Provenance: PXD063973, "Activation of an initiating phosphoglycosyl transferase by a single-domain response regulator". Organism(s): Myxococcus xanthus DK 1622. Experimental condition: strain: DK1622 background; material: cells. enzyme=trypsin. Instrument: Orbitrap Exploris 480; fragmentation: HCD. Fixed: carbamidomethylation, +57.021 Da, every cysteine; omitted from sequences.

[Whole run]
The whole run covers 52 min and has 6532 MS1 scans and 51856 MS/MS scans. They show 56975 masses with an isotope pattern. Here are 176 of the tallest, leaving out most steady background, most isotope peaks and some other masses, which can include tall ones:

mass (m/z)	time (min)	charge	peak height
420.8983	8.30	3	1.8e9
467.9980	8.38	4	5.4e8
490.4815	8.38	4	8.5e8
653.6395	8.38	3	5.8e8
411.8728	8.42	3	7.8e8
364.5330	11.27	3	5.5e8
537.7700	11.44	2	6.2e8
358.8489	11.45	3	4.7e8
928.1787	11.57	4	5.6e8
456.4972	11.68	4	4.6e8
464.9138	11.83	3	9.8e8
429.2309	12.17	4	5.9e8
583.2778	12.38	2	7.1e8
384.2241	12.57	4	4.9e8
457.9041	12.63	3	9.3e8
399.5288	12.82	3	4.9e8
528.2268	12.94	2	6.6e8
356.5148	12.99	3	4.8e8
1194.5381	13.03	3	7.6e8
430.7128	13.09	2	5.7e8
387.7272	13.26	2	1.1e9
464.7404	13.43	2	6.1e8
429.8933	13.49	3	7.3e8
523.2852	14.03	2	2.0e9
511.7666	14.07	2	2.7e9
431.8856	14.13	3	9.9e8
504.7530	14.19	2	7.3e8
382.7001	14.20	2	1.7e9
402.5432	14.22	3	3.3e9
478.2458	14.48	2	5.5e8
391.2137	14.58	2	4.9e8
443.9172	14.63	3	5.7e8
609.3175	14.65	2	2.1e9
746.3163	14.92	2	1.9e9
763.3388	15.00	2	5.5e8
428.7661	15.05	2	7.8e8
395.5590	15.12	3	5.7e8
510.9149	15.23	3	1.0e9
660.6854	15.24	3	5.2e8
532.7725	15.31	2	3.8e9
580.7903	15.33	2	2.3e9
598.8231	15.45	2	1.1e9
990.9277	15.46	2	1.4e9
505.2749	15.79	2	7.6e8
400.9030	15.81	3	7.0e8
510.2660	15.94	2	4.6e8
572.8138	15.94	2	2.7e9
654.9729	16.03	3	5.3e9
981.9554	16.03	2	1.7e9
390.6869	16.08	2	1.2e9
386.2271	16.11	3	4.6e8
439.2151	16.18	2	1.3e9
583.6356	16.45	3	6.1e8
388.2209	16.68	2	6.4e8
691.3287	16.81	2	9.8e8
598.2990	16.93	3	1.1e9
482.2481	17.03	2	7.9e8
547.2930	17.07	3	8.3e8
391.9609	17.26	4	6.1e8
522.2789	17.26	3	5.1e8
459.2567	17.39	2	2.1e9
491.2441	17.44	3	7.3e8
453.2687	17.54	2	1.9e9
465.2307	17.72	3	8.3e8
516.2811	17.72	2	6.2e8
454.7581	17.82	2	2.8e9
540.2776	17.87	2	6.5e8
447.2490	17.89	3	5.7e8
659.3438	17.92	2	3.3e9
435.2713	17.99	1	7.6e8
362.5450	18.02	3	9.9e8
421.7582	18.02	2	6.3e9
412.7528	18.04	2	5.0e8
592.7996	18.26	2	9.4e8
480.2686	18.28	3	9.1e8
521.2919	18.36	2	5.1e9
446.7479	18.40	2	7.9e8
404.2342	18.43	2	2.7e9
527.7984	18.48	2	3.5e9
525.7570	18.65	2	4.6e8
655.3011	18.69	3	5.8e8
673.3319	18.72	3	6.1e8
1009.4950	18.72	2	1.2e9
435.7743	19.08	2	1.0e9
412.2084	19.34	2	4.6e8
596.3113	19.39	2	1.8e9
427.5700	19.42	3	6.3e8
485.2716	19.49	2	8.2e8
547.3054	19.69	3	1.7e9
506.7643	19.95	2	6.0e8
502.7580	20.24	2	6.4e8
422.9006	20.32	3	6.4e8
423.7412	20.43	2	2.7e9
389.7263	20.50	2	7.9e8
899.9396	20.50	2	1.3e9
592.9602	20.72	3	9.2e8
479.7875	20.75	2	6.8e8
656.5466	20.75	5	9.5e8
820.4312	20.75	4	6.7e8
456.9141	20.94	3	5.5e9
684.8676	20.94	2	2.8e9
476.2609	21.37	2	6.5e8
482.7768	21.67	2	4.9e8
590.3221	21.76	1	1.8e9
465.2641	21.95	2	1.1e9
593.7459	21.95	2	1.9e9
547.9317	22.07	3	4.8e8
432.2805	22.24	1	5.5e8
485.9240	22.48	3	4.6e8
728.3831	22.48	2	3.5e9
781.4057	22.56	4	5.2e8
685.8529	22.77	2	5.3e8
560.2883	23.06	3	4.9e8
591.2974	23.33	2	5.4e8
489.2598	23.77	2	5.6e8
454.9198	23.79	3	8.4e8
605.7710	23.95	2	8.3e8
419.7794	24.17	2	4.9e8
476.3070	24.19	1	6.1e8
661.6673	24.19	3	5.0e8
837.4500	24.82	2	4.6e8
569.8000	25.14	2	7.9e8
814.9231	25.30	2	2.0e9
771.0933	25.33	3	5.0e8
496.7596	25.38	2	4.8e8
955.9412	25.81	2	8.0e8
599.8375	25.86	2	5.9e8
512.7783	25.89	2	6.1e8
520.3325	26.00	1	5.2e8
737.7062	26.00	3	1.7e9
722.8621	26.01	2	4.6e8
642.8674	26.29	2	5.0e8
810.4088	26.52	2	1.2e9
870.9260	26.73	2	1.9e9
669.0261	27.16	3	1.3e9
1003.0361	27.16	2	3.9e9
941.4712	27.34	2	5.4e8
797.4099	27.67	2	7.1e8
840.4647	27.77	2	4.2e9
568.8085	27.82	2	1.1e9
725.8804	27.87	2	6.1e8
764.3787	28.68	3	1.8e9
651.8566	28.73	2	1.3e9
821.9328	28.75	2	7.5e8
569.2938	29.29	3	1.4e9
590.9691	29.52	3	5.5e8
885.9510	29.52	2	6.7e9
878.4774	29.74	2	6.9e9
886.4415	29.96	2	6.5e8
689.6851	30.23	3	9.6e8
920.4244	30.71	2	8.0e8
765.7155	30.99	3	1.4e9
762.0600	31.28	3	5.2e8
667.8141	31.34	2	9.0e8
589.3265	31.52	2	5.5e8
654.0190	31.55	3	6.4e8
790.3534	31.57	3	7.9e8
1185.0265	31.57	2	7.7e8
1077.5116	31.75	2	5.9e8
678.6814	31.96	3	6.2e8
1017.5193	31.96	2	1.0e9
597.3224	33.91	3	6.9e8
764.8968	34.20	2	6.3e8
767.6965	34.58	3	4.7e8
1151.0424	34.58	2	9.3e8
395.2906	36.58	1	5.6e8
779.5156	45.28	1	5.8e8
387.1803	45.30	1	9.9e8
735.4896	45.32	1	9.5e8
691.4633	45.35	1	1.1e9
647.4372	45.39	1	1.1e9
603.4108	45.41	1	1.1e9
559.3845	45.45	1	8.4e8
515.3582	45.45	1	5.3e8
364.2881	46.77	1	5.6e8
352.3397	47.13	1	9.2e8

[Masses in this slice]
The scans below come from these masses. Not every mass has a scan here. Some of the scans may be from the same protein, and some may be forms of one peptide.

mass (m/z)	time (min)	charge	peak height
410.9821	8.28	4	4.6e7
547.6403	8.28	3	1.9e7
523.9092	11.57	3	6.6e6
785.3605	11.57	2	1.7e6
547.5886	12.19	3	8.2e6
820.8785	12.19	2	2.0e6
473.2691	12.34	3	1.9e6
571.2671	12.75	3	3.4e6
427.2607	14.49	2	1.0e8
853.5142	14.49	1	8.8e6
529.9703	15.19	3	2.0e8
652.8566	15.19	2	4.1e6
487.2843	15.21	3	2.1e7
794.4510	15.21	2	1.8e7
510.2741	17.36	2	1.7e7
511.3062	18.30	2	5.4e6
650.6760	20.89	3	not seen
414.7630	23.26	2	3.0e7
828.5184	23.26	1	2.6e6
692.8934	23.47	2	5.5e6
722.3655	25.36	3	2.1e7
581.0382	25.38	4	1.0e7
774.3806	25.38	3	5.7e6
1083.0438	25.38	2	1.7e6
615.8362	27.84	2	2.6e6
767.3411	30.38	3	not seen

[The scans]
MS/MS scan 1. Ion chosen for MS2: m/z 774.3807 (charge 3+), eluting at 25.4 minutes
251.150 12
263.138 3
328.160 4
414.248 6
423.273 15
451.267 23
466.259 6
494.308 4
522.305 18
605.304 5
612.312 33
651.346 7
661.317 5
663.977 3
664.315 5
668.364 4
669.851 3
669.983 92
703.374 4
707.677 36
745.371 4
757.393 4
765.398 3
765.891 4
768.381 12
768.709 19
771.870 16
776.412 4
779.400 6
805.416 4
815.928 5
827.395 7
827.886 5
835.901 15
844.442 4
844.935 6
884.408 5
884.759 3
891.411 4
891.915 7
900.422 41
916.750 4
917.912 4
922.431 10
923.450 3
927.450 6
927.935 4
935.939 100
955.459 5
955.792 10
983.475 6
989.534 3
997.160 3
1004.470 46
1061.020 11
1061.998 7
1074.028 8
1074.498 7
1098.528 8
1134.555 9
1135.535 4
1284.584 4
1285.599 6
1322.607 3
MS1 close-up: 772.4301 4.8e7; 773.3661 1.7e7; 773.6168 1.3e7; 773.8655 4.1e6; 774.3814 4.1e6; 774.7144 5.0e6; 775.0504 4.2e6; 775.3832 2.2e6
Call: SLLHAEQGFDYERPIFAGDR, probability 0.99
Assigned peaks: y8^2 466.259 | y10^2 612.312 | y13^2 771.870 | y14^2 835.901 | y15^2 900.422 | y16^2 935.939 | y17^2 1004.470 | y17^3 669.983 | y18^2 1061.020 | y18^3 707.677 | y19^3 745.371 | b4 451.267 | b5 522.305 | b6 651.346 | b7 779.400 | b10 1098.528 | y7-H2O 757.393 | y11-NH3^2 661.317 | y14-NH3^2 827.395 | y15-H2O^2 891.411 | y15-NH3^2 891.915 | a4 423.273 | a5 494.308 | precursor-H2O^3 768.381 | precursor-NH3^3 768.709 | LH internal 251.150

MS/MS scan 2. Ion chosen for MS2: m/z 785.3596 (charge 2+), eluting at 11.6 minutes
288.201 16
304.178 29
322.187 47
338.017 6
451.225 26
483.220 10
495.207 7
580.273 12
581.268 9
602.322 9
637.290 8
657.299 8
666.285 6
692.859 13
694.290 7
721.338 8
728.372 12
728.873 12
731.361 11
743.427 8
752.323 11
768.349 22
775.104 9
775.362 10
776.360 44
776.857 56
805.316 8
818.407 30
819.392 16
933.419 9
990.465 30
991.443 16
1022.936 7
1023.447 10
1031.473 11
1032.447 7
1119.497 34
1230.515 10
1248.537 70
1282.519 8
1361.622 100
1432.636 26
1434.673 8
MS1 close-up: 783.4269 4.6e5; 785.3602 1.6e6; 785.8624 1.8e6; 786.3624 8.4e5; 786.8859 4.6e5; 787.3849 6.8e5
Call: HAIEEGDSEANEIR, probability 0.99
Assigned peaks: y2 288.201 | y5 602.322 | y6 731.361 | y7 818.407 | y8 933.419 | y9 990.465 | y10 1119.497 | y11 1248.537 | y12 1361.622 | y13 1432.636 | b3 322.187 | b4 451.225 | b5 580.273 | b6 637.290 | b7 752.323 | b12 1282.519 | y11-H2O 1230.515 | b3-H2O 304.178 | precursor-H2O^2 776.360 | precursor-NH3^2 776.857

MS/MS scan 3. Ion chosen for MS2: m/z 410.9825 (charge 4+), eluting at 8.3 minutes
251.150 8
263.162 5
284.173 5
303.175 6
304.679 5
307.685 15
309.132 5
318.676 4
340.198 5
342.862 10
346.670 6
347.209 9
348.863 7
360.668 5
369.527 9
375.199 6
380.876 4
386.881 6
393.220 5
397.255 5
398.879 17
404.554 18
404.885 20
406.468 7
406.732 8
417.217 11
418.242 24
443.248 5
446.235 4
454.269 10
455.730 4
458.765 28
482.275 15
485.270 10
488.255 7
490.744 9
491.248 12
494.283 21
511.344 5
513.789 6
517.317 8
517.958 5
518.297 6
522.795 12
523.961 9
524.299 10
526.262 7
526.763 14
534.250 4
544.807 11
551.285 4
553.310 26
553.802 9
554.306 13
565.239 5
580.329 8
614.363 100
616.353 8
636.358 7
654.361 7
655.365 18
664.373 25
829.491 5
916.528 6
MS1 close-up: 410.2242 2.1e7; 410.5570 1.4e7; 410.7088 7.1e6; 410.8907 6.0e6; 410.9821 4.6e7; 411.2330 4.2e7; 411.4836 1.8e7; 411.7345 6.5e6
Call: AGGKPAATASSKPVAATR, probability 0.99
Assigned peaks: y3 347.209 | y4 418.242 | y5 517.317 | y6 614.363 | y6^2 307.685 | y8 829.491 | y9 916.528 | y9^2 458.765 | y10^2 494.283 | y11^2 544.807 | y12^2 580.329 | y14^2 664.373 | y14^3 443.248 | y17^3 523.961 | b6 482.275 | b7 553.310 | b8 654.361 | y14-H2O^2 655.365 | b5-H2O 393.220 | b8-H2O 636.358 | b8-H2O^2 318.676 | b13-H2O^2 553.802 | precursor-NH3^4 406.732 | GGKP internal 340.198 | y17^3 isotope 524.299

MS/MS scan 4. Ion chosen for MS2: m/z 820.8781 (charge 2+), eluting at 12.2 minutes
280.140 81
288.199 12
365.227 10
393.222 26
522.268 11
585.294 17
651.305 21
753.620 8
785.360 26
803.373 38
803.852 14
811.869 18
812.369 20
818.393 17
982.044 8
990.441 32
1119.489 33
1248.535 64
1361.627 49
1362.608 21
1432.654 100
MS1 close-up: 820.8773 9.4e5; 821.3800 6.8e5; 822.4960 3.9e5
Against scan 2, the neutral mass is about 71.04 Da heavier. The peaks in common include that scan's y2, y7, y10, y11, y12 and y13. Moved by the same mass: that scan's b3 to 393.222 (b4 here), b4 to 522.268 (b5 here), b5 to 651.305 (b6 here).
Call: AHAIEEGDSEANEIR, probability 0.99
Assigned peaks: y2 288.199 | y7 818.393 | y9 990.441 | y10 1119.489 | y11 1248.535 | y12 1361.627 | y13 1432.654 | y14^2 785.360 | b3 280.140 | b4 393.222 | b5 522.268 | b6 651.305 | y5-NH3 585.294 | a4 365.227 | precursor-H2O^2 811.869 | precursor-NH3^2 812.369

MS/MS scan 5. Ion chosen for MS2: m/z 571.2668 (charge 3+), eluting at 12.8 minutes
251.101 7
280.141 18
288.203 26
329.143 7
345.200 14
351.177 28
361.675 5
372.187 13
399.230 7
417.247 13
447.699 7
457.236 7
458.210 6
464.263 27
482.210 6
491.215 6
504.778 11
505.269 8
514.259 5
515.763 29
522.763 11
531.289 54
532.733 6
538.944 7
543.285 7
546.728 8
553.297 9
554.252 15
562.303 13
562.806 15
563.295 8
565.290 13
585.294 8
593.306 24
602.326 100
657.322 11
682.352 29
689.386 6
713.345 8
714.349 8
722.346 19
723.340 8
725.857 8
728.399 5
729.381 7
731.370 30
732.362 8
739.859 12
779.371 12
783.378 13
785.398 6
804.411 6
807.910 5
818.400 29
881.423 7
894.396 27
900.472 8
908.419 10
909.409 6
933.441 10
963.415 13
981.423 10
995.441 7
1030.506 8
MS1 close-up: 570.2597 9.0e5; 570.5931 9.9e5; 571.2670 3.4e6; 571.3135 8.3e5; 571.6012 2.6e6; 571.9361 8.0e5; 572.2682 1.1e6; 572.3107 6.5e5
Relative to scan 4, this peptide measures about 71.04 Da heavier. Recurring here: that scan's y2 and y7. Shifted by that mass: scan 4's b3 to 351.177 (b4 here), b4 to 464.263 (b5 here), b5 to 593.306 (b6 here), b6 to 722.346 (b7 here).
Call: AAHAIEEGDSEANEIR, probability 0.99
Assigned peaks: y2 288.203 | y3 417.247 | y4 531.289 | y5 602.326 | y6 731.370 | y7 818.400 | b3 280.141 | b4 351.177 | b5 464.263 | b6 593.306 | b7 722.346 | b7^2 361.675 | b8 779.371 | b9 894.396 | b9^2 447.699 | b10 981.423 | b10^2 491.215 | y3-H2O 399.230 | y4-NH3 514.259 | y5-NH3 585.294 | y6-NH3 714.349 | y8-H2O^2 458.210 | b10-H2O 963.415 | b10-H2O^2 482.210 | b11-H2O^2 546.728

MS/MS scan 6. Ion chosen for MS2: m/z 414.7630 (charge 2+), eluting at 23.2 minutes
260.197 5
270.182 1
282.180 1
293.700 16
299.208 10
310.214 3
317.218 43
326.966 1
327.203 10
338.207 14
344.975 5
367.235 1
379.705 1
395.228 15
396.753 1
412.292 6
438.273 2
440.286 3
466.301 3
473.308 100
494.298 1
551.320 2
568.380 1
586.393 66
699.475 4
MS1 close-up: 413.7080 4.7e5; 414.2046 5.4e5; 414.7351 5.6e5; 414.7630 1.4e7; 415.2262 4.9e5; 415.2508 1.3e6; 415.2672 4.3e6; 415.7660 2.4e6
Call: ELLGVGIK, probability 0.99
Assigned peaks: y2 260.197 | y3 317.218 | y5 473.308 | y6 586.393 | y6^2 293.700 | y7 699.475 | y3-H2O 299.208 | b3-H2O 338.207 | b4-H2O 395.228 | b5-H2O 494.298 | b6-H2O 551.320 | LGV internal 270.182 | LGVG internal 327.203

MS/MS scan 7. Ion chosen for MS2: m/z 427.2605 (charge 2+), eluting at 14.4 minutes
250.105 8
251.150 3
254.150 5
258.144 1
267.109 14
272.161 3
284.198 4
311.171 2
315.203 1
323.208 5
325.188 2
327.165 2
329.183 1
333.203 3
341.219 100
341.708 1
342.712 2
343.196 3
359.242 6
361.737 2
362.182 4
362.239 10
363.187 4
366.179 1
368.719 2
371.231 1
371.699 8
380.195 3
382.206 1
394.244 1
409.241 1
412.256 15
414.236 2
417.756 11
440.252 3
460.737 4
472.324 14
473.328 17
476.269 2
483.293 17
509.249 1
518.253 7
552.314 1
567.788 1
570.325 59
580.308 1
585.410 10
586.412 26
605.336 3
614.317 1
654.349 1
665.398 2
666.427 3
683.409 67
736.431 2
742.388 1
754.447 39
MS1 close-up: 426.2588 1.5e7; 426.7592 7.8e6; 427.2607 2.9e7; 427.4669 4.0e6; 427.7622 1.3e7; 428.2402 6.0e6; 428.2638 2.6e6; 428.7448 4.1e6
Call: VALSAAPPK, probability 0.99
Assigned peaks: y3 341.219 | y4 412.256 | y5 483.293 | y6 570.325 | y7 683.409 | y8 754.447 | b3 284.198 | b4 371.231 | y3-H2O 323.208 | y4-H2O 394.244 | y6-H2O 552.314 | y7-H2O 665.398 | y7-H2O^2 333.203 | y8-H2O 736.431 | y8-H2O^2 368.719 | ALS-H2O internal 254.150 | ALS internal 272.161 | SAAP internal 327.165 | ALSA internal 343.196
Probable co-eluting peptide: EHILLAR/2 at m/z 426.26, with b2 267.109 | y3 359.242 | b3 380.195 | y4 472.324 | y5 585.410

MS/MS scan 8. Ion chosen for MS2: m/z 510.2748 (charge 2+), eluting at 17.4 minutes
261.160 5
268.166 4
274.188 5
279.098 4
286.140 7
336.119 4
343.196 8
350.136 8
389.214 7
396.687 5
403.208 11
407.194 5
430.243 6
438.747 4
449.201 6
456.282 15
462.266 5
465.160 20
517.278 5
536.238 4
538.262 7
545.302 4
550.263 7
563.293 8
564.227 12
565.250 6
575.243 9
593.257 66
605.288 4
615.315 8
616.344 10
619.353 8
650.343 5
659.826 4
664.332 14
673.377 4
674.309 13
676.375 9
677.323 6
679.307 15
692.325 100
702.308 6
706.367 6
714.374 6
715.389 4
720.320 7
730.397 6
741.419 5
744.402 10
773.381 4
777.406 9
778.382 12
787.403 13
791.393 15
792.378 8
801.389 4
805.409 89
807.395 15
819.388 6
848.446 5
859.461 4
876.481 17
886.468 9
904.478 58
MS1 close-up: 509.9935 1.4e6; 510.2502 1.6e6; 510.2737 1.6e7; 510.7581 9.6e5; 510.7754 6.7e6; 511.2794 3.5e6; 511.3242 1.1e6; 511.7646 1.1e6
Call: LVKDYGEVP, probability 0.99
Assigned peaks: y7 807.395 | b4 456.282 | b7 805.409 | b7^2 403.208 | b8 904.478 | b7-H2O 787.403 | b8-H2O 886.468 | a8 876.481 | GEV internal 286.140 | DYG internal 336.119 | VKD internal 343.196 | YGE internal 350.136 | KDY internal 407.194 | YGEV internal 449.201 | DYGE internal 465.160

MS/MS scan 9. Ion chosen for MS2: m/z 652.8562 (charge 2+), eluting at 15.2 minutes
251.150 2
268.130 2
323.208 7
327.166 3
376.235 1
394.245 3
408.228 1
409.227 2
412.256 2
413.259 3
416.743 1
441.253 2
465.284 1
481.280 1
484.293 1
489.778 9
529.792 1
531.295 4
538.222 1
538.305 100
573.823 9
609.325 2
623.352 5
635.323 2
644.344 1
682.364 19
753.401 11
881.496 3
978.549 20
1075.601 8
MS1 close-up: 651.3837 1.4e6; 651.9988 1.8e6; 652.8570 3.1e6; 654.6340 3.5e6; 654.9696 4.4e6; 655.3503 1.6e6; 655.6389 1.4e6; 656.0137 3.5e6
Call: SAAPPKAPANRPGA, probability 0.99
Assigned peaks: y7 682.364 | y8 753.401 | y9 881.496 | y9^2 441.253 | y10 978.549 | y10^2 489.778 | y11 1075.601 | y11^2 538.305 | y12^2 573.823 | b4 327.166 | b7 623.352 | b11^2 531.295 | y11-NH3^2 529.792 | precursor-NH3^2 644.344 | PPK internal 323.208 | APPK internal 394.245 | PKAPA internal 465.284

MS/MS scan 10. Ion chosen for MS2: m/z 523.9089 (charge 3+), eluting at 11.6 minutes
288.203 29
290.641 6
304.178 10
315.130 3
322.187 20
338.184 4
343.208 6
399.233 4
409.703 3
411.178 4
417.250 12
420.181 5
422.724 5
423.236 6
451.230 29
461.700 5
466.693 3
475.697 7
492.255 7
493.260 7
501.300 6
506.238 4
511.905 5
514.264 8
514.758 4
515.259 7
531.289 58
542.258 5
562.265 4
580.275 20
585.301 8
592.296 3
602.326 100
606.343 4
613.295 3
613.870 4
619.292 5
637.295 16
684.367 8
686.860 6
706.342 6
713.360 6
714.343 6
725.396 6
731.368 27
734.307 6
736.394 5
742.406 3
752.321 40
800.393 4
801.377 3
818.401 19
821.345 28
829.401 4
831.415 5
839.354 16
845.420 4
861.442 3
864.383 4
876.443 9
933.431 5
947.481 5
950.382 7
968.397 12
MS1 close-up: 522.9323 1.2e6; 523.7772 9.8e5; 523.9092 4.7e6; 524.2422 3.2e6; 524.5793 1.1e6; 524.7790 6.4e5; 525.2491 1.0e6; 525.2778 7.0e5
The same neutral mass as scan 2, at another charge and at about the same time. The peaks in common include that scan's b5, b6, b7, y2, y5, y6, y7 and y8.
Call: HAIEEGDSEANEIR, probability 0.99
Assigned peaks: y2 288.203 | y3 417.250 | y4 531.289 | y5 602.326 | y6 731.368 | y7 818.401 | y7^2 409.703 | y8 933.431 | b3 322.187 | b4 451.230 | b5 580.275 | b5^2 290.641 | b6 637.295 | b7 752.321 | b8 839.354 | b8^2 420.181 | b9 968.397 | y3-H2O 399.233 | y4-NH3 514.264 | y5-NH3 585.301 | y6-H2O 713.360 | y6-NH3 714.343 | y7-H2O 800.393 | y7-NH3 801.377 | b3-H2O 304.178 | b5-H2O 562.265 | b7-H2O 734.307 | b8-H2O 821.345 | b8-H2O^2 411.178 | b9-H2O 950.382 | b9-H2O^2 475.697 | a4 423.236 | EAN internal 315.130

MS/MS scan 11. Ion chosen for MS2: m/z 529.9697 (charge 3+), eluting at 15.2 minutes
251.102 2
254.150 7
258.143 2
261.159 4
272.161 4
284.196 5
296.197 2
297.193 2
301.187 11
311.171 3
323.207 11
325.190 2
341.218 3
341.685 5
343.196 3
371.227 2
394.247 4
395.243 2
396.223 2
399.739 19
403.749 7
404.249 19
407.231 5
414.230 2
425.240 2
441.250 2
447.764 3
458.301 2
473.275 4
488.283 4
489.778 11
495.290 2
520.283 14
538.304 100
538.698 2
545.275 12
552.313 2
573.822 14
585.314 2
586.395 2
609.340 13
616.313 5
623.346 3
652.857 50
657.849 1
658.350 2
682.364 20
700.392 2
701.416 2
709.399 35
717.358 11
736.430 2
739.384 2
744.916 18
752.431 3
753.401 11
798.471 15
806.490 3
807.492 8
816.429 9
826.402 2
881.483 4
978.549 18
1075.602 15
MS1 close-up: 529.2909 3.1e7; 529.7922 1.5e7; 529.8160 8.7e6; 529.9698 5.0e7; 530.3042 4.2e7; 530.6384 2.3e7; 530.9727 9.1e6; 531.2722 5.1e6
Against scan 9, the neutral mass is about 283.19 Da heavier. The two peak together, so the shorter may have broken off the longer in the ion source. Shared peaks include scan 9's y7, y8, y9^2, y10, y10^2, y11, y11^2 and y12^2.
Call: VALSAAPPKAPANRPGA, probability 0.99
Assigned peaks: y6 585.314 | y7 682.364 | y7^2 341.685 | y8 753.401 | y9^2 441.250 | y10 978.549 | y10^2 489.778 | y11 1075.602 | y11^2 538.304 | y12^2 573.822 | y13^2 609.340 | y14^2 652.857 | y15^2 709.399 | y16^2 744.916 | b3 284.196 | b4 371.227 | y15-H2O^2 700.392 | b6-H2O 495.290 | ALS-H2O internal 254.150 | ALS internal 272.161 | PKA internal 297.193 | PPK internal 323.207 | ALSA internal 343.196 | APPK internal 394.247
Probable co-eluting peptide: QLVTAPM[+15.9949]PGK/2 at m/z 529.29, with y3 301.187 | b3 341.218 | y5 545.275 | y6 616.313 | y7 717.358 | y8 816.429

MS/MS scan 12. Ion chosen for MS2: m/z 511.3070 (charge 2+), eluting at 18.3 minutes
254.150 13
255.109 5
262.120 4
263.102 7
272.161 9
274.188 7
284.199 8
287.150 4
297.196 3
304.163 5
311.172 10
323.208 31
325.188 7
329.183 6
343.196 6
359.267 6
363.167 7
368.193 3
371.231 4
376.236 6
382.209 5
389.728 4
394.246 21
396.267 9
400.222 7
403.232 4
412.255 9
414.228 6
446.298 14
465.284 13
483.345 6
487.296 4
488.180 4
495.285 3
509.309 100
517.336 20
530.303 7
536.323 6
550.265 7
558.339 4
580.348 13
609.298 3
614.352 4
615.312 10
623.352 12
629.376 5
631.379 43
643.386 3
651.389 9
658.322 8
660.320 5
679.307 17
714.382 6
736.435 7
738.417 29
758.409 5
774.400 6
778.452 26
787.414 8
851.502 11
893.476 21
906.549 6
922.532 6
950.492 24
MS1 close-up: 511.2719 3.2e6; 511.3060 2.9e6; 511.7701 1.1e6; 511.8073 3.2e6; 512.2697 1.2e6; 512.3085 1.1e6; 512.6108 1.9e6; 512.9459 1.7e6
Relative to scan 7, the neutral mass is about 168.09 Da heavier. The peaks in common include scan 7's b3 and b4. Moved by the same mass: that scan's y3 to 509.309 (y5 here), y4 to 580.348 (y6 here), y5 to 651.389 (y7 here), y6 to 738.417 (y8 here), y7 to 851.502 (y9 here).
Call: VALSAAPPKAP, probability 0.99
Assigned peaks: y4 412.255 | y5 509.309 | y6 580.348 | y7 651.389 | y8 738.417 | y9 851.502 | y10 922.532 | b3 284.199 | b4 371.231 | b10 906.549 | y3-H2O 297.196 | y4-H2O 394.246 | ALS-H2O internal 254.150 | ALS internal 272.161 | PPK internal 323.208 | ALSA internal 343.196

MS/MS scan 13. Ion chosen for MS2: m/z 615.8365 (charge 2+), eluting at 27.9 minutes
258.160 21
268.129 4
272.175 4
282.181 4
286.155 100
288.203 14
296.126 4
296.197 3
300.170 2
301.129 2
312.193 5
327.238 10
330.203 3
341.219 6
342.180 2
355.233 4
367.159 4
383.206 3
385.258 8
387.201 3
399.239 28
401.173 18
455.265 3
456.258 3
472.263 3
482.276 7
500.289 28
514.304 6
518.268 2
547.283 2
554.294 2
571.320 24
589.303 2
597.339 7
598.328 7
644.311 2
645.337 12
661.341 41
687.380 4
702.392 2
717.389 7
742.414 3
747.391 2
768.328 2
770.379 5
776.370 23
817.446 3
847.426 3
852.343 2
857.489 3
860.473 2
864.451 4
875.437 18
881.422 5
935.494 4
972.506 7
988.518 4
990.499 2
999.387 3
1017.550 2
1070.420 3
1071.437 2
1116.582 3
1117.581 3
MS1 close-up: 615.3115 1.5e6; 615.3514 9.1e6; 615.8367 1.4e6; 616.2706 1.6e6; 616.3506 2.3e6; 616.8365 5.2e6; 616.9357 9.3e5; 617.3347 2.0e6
Call: not identified

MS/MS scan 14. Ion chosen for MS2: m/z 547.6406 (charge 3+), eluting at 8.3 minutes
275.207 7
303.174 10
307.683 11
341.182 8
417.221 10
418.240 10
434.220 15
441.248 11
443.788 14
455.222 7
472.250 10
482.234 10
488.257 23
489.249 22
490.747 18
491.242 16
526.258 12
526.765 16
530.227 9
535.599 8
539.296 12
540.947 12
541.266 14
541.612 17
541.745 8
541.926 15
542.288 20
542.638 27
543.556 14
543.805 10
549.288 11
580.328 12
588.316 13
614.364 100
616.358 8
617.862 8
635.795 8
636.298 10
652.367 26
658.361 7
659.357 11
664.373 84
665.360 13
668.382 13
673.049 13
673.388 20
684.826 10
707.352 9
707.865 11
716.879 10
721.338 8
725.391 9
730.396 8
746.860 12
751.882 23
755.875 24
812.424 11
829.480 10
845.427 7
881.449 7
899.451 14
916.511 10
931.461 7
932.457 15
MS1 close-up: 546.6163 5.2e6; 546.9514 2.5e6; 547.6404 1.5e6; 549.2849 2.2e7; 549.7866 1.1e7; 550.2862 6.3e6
The same neutral mass as scan 3, in a different charge state and at about the same time. Shared peaks include that scan's y4, y6, y6^2, y8, y9, y12^2 and y14^2.
Call: AGGKPAATASSKPVAATR, probability 0.90
Assigned peaks: y4 418.240 | y6 614.364 | y6^2 307.683 | y8 829.480 | y9 916.511 | y12^2 580.328 | y14^2 664.373 | b9 725.391 | b10 812.424 | b11 899.451 | b11-H2O 881.449 | PAAT internal 341.182

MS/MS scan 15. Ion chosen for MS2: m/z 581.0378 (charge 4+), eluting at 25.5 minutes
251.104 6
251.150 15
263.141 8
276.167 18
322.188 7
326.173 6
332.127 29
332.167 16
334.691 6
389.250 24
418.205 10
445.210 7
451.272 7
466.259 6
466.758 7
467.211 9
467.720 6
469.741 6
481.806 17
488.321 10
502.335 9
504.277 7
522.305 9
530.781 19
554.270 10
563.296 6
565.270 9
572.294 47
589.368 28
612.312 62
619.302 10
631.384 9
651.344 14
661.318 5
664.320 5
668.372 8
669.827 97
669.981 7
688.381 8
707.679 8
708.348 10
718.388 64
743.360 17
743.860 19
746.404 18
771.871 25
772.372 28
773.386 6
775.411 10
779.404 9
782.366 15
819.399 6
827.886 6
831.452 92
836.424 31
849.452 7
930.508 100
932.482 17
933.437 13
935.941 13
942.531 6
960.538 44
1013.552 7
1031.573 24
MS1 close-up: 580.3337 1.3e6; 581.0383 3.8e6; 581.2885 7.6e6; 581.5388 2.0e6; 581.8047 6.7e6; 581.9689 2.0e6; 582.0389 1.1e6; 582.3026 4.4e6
Same neutral mass as scan 1, at another charge and at about the same time. Shared peaks include scan 1's b6, b7, y8^2, y10^2, y13^2, y16^2, y17^3 and y18^3.
Call: SLLHAEQGFDYERPIFAGDR, probability 0.99
Assigned peaks: y4 418.205 | y5 565.270 | y7 775.411 | y8^2 466.259 | y9^2 530.781 | y10^2 612.312 | y11^2 669.827 | y12^2 743.360 | y13^2 771.871 | y16^2 935.941 | y17^3 669.981 | y18^3 707.679 | b5 522.305 | b6 651.344 | b6^2 326.173 | b7 779.404 | b8 836.424 | b8-NH3 819.399 | LHA internal 322.188 | y12^2 isotope 743.860 | y13^2 isotope 772.372

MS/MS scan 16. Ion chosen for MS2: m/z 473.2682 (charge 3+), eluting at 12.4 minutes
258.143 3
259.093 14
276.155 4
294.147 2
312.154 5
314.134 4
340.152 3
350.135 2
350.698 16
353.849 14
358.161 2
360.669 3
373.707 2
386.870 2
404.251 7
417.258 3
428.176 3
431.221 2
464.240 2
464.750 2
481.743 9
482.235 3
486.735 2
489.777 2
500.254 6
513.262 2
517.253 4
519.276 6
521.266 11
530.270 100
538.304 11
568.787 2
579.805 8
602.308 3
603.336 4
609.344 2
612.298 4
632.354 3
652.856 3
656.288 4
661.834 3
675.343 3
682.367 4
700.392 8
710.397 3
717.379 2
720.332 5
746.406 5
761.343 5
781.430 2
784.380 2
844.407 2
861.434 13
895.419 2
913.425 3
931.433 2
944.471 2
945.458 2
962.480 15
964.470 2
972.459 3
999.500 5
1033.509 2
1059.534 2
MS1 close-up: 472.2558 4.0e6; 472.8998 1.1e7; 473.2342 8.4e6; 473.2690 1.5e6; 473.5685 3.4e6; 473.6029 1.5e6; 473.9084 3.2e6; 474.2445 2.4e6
Relative to scan 9, this peptide measures about 113.08 Da heavier. Shared peaks include that scan's y7, y10^2 and y11^2.
Call: LSAAPPKAPANRPGA, probability 0.60; else anything else, probability 0.40
Assigned peaks: y7 682.367 | y10^2 489.777 | y11^2 538.304 | y13^2 609.344 | y14^2 652.856

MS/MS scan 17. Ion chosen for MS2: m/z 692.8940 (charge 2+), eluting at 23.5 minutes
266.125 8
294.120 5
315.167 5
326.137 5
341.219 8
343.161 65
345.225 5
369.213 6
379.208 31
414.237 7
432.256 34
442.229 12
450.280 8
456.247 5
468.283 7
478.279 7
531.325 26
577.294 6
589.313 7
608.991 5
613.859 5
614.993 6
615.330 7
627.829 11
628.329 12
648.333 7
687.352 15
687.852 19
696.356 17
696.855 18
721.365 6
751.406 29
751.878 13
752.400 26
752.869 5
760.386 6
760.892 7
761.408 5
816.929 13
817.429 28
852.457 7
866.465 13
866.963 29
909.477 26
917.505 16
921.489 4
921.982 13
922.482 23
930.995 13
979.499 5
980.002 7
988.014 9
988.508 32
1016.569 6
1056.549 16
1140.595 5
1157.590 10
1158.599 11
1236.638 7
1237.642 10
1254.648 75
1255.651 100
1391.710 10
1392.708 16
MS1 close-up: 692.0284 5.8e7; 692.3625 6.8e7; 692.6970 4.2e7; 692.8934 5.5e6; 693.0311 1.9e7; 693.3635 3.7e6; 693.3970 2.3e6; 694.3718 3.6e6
Call: ASPLVVGIAGGTASGK, probability 0.90
Assigned peaks: y7 577.294 | y8 648.333 | y9 761.408 | y11 917.505 | y12 1016.569 | y14^2 613.859 | b4 369.213 | b5 468.283 | a4 341.219
Probable co-eluting peptide: VDQVIQHPTFGTGYVSAVR/3 at m/z 692.03, with b3 343.161 | y3 345.225 | y4 432.256 | b4 442.229 | y5 531.325 | y7 751.406 | y8 852.457 | y9 909.477 | y10 1056.549 | y11 1157.590 | y12 1254.648 | y13 1391.710

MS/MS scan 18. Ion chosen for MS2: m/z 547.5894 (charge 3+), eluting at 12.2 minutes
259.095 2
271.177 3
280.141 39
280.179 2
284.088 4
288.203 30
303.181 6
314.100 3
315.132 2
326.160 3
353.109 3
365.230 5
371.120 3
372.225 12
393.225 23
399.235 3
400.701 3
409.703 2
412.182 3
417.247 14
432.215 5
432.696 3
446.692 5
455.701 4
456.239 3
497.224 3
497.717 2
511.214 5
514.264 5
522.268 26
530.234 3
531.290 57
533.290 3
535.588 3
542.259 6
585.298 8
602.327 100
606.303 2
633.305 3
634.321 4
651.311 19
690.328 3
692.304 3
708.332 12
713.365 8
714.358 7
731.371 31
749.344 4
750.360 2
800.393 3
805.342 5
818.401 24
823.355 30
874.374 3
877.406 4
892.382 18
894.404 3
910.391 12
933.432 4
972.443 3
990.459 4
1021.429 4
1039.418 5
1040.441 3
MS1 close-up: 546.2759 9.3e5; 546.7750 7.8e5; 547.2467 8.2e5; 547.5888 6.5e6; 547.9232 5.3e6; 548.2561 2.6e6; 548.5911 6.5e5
Same neutral mass as scan 4, in a different charge state and at about the same time. Recurring here: scan 4's b3, b4, b5, b6, y2, y7 and y9.
Call: AHAIEEGDSEANEIR, probability 0.98
Assigned peaks: y2 288.203 | y3 417.247 | y4 531.290 | y5 602.327 | y6 731.371 | y7 818.401 | y7^2 409.703 | y8 933.432 | y9 990.459 | b3 280.141 | b4 393.225 | b5 522.268 | b6 651.311 | b6^2 326.160 | b7 708.332 | b8 823.355 | b8^2 412.182 | b9 910.391 | b9^2 455.701 | y2-NH3 271.177 | y3-H2O 399.235 | y4-NH3 514.264 | y5-NH3 585.298 | y6-H2O 713.365 | y7-H2O 800.393 | y7-H2O^2 400.701 | y9-H2O 972.443 | b6-H2O 633.305 | b7-H2O 690.328 | b8-H2O 805.342 | b9-H2O 892.382 | b9-H2O^2 446.692 | b10-H2O 1021.429 | b10-H2O^2 511.214 | a4 365.230 | EE internal 259.095 | EAN internal 315.132

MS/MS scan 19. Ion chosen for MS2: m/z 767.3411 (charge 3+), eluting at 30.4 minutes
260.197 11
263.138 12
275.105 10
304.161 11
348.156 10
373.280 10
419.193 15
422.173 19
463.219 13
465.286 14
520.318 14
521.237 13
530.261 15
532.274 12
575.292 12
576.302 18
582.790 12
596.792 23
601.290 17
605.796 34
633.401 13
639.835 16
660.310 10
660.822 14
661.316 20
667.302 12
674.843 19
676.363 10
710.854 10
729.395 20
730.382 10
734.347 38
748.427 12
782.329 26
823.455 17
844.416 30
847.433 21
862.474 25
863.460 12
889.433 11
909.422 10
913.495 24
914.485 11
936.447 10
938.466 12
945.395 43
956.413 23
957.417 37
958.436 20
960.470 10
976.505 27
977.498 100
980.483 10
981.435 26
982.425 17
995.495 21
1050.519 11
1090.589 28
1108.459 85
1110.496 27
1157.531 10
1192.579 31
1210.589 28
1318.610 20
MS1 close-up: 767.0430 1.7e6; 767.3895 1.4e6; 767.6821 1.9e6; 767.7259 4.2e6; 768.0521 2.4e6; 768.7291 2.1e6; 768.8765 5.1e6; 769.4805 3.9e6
Call: FAEAIGDYN[+0.9840]PIYYDEEYAR, probability 0.60; else FAEAIGDYNPIYYDEEYAR picked at isotope +1, probability 0.30
A deamidated peptide is hard to tell from a heavier isotope of the unmodified one.
Assigned peaks, assuming the first: y5 667.302 | y6 782.329 | y7 945.395 | y8 1108.459 | y10 1318.610 | b3 348.156 | b4 419.193 | b5 532.274 | b9 982.425 | y4-NH3 521.237

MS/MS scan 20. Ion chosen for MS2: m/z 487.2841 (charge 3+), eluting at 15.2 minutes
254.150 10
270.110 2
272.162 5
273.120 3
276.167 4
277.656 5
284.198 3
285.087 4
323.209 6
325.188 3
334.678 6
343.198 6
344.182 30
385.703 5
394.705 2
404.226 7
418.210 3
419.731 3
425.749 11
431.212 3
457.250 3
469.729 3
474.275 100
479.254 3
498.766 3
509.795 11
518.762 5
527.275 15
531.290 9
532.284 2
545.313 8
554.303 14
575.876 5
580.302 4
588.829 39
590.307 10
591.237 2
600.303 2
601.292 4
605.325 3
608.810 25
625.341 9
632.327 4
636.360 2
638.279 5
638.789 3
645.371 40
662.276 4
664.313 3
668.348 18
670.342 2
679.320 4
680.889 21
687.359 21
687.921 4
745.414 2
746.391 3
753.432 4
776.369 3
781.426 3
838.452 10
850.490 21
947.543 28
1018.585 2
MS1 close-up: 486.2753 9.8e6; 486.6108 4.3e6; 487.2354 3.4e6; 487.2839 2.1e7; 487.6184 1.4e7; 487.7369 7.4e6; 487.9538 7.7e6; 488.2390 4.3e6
Against scan 11, the neutral mass is about 128.06 Da lighter. The two peak together, so the shorter may have broken off the longer in the ion source. Shared peaks include scan 11's b3. Shifted by that mass, divided by the ion's charge: that scan's y6 to 457.250 (y4 here), y7 to 554.303 (y5 here), y7^2 to 277.656 (y5^2 here), y8 to 625.341 (y6 here), y10 to 850.490 (y8 here).
Call: VALSAAPPKAPANRP, probability 0.99
Assigned peaks: y4 457.250 | y5 554.303 | y5^2 277.656 | y6 625.341 | y7 753.432 | y8 850.490 | y8^2 425.749 | y9 947.543 | y9^2 474.275 | y10 1018.585 | y10^2 509.795 | y11^2 545.313 | y12^2 588.829 | y13^2 645.371 | y14^2 680.889 | b3 284.198 | y13-H2O^2 636.360 | ALS-H2O internal 254.150 | ALS internal 272.162 | PPK internal 323.209 | ALSA internal 343.198

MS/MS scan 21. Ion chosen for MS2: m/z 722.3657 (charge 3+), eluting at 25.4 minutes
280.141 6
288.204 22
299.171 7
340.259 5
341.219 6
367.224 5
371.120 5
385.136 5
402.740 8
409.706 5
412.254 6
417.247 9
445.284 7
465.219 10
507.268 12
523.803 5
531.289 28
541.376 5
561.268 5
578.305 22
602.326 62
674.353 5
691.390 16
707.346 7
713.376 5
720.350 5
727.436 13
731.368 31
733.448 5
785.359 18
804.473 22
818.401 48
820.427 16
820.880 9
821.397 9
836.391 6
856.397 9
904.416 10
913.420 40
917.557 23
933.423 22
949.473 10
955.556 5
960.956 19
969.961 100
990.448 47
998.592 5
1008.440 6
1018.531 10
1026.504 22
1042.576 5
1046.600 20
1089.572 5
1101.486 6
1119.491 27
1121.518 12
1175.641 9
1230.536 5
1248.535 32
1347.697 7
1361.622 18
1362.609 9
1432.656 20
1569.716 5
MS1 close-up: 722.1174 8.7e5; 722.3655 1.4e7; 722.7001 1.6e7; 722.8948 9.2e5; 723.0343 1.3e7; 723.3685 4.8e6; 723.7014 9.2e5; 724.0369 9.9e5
Relative to scan 5, this peptide measures about 453.30 Da heavier. Recurring here: that scan's y2, y3, y4, y5, y6 and y7. Moved by the same mass: that scan's b4 to 804.473 (b8 here), b5 to 917.557 (b9 here), b6 to 1046.600 (b10 here), b7 to 1175.641 (b11 here), b9 to 1347.697 (b13 here).
Call: LLINAAHAIEEGDSEANEIR, probability 0.99
Assigned peaks: y2 288.204 | y3 417.247 | y4 531.289 | y5 602.326 | y6 731.368 | y7 818.401 | y7^2 409.706 | y8 933.423 | y9 990.448 | y10 1119.491 | y11 1248.535 | y12 1361.622 | y13 1432.656 | y14 1569.716 | y14^2 785.359 | y15^2 820.880 | y16^2 856.397 | y17^2 913.420 | y18^2 969.961 | y19^2 1026.504 | b3 340.259 | b7^2 367.224 | b8 804.473 | b8^2 402.740 | b9 917.557 | b10 1046.600 | b10^2 523.803 | b11 1175.641 | b13 1347.697 | b13^2 674.353 | y10-H2O 1101.486 | y17-H2O^2 904.416 | y18-H2O^2 960.956 | AAH internal 280.141 | INA internal 299.171 | LIN internal 341.219 | LINA internal 412.254

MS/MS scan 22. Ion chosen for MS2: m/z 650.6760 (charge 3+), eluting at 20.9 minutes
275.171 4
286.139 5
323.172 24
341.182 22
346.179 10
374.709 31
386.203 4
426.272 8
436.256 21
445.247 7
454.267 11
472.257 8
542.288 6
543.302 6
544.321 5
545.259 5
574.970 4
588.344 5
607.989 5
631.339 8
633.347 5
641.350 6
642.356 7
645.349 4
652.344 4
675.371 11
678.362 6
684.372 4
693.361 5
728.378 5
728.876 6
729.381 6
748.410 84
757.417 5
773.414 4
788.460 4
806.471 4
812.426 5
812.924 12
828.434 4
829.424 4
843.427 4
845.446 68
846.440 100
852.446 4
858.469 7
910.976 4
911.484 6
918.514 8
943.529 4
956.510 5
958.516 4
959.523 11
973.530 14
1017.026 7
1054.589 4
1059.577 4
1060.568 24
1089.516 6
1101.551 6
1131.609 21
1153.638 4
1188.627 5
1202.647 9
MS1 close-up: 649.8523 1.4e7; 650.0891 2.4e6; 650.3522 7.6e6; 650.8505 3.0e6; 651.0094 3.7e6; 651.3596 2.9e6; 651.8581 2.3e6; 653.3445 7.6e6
Call: VM[+15.9949]VVVSDTGQGIPPEHLR, probability 0.90
Assigned peaks: y6 748.410 | y6^2 374.709 | y8 918.514 | y16^2 852.446 | b3 346.179 | b4 445.247 | b5 544.321 | b6 631.339 | b11 1089.516 | y5-H2O 633.347 | y10-H2O^2 543.302

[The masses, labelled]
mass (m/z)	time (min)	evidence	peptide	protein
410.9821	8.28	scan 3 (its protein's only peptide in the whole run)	AGGKPAATASSKPVAATR	Uncharacterized protein (Q1DCE7) (rests on one peptide)
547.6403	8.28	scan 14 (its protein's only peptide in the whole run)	AGGKPAATASSKPVAATR	Uncharacterized protein (Q1DCE7) (rests on one peptide)
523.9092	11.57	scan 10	HAIEEGDSEANEIR	histidine kinase (Q1DEP3)
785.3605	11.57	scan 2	HAIEEGDSEANEIR	histidine kinase (Q1DEP3)
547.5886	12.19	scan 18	AHAIEEGDSEANEIR	histidine kinase (Q1DEP3)
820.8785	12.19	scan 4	AHAIEEGDSEANEIR	histidine kinase (Q1DEP3)
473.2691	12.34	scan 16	LSAAPPKAPANRPGA (uncertain)	histidine kinase (Q1DEP3), if the peptide is right
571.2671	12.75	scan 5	AAHAIEEGDSEANEIR	histidine kinase (Q1DEP3)
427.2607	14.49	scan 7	VALSAAPPK	histidine kinase (Q1DEP3)
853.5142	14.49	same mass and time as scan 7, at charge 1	VALSAAPPK	histidine kinase (Q1DEP3)
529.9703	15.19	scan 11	VALSAAPPKAPANRPGA	histidine kinase (Q1DEP3)
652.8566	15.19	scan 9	SAAPPKAPANRPGA	histidine kinase (Q1DEP3)
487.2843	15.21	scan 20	VALSAAPPKAPANRP	histidine kinase (Q1DEP3)
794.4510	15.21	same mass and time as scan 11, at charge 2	VALSAAPPKAPANRPGA	histidine kinase (Q1DEP3)
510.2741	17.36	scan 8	LVKDYGEVP	histidine kinase (Q1DEP3)
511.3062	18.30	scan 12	VALSAAPPKAP	histidine kinase (Q1DEP3)
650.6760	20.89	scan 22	VM[+15.9949]VVVSDTGQGIPPEHLR	histidine kinase (Q1DEP3)
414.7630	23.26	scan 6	ELLGVGIK	MaoC domain protein (Q1D3D4)
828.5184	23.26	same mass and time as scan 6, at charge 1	ELLGVGIK	MaoC domain protein (Q1D3D4)
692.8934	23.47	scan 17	ASPLVVGIAGGTASGK	udk
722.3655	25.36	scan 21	LLINAAHAIEEGDSEANEIR	histidine kinase (Q1DEP3)
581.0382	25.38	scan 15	SLLHAEQGFDYERPIFAGDR	MaoC domain protein (Q1D3D4)
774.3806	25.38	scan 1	SLLHAEQGFDYERPIFAGDR	MaoC domain protein (Q1D3D4)
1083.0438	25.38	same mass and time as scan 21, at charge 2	LLINAAHAIEEGDSEANEIR	histidine kinase (Q1DEP3)
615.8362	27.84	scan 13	no label	-
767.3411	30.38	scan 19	FAEAIGDYN[+0.9840]PIYYDEEYAR (uncertain)	MaoC domain protein (Q1D3D4)

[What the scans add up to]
- Scans 1, 6, 15 and 19: 3 peptides of MaoC domain protein (MXAN_4673, Q1D3D4). These scans cover residues 26-44 and 69-96 of its 149 residues.
- Scans 2, 4, 5, 7, 8, 9, 10, 11, 12, 18, 20, 21 and 22: 11 peptides of histidine kinase (MXAN_0612, Q1DEP3). These scans cover residues 588-596, 612-631, 642-659 and 707-723 of its 723 residues. Scan 16 may belong here too.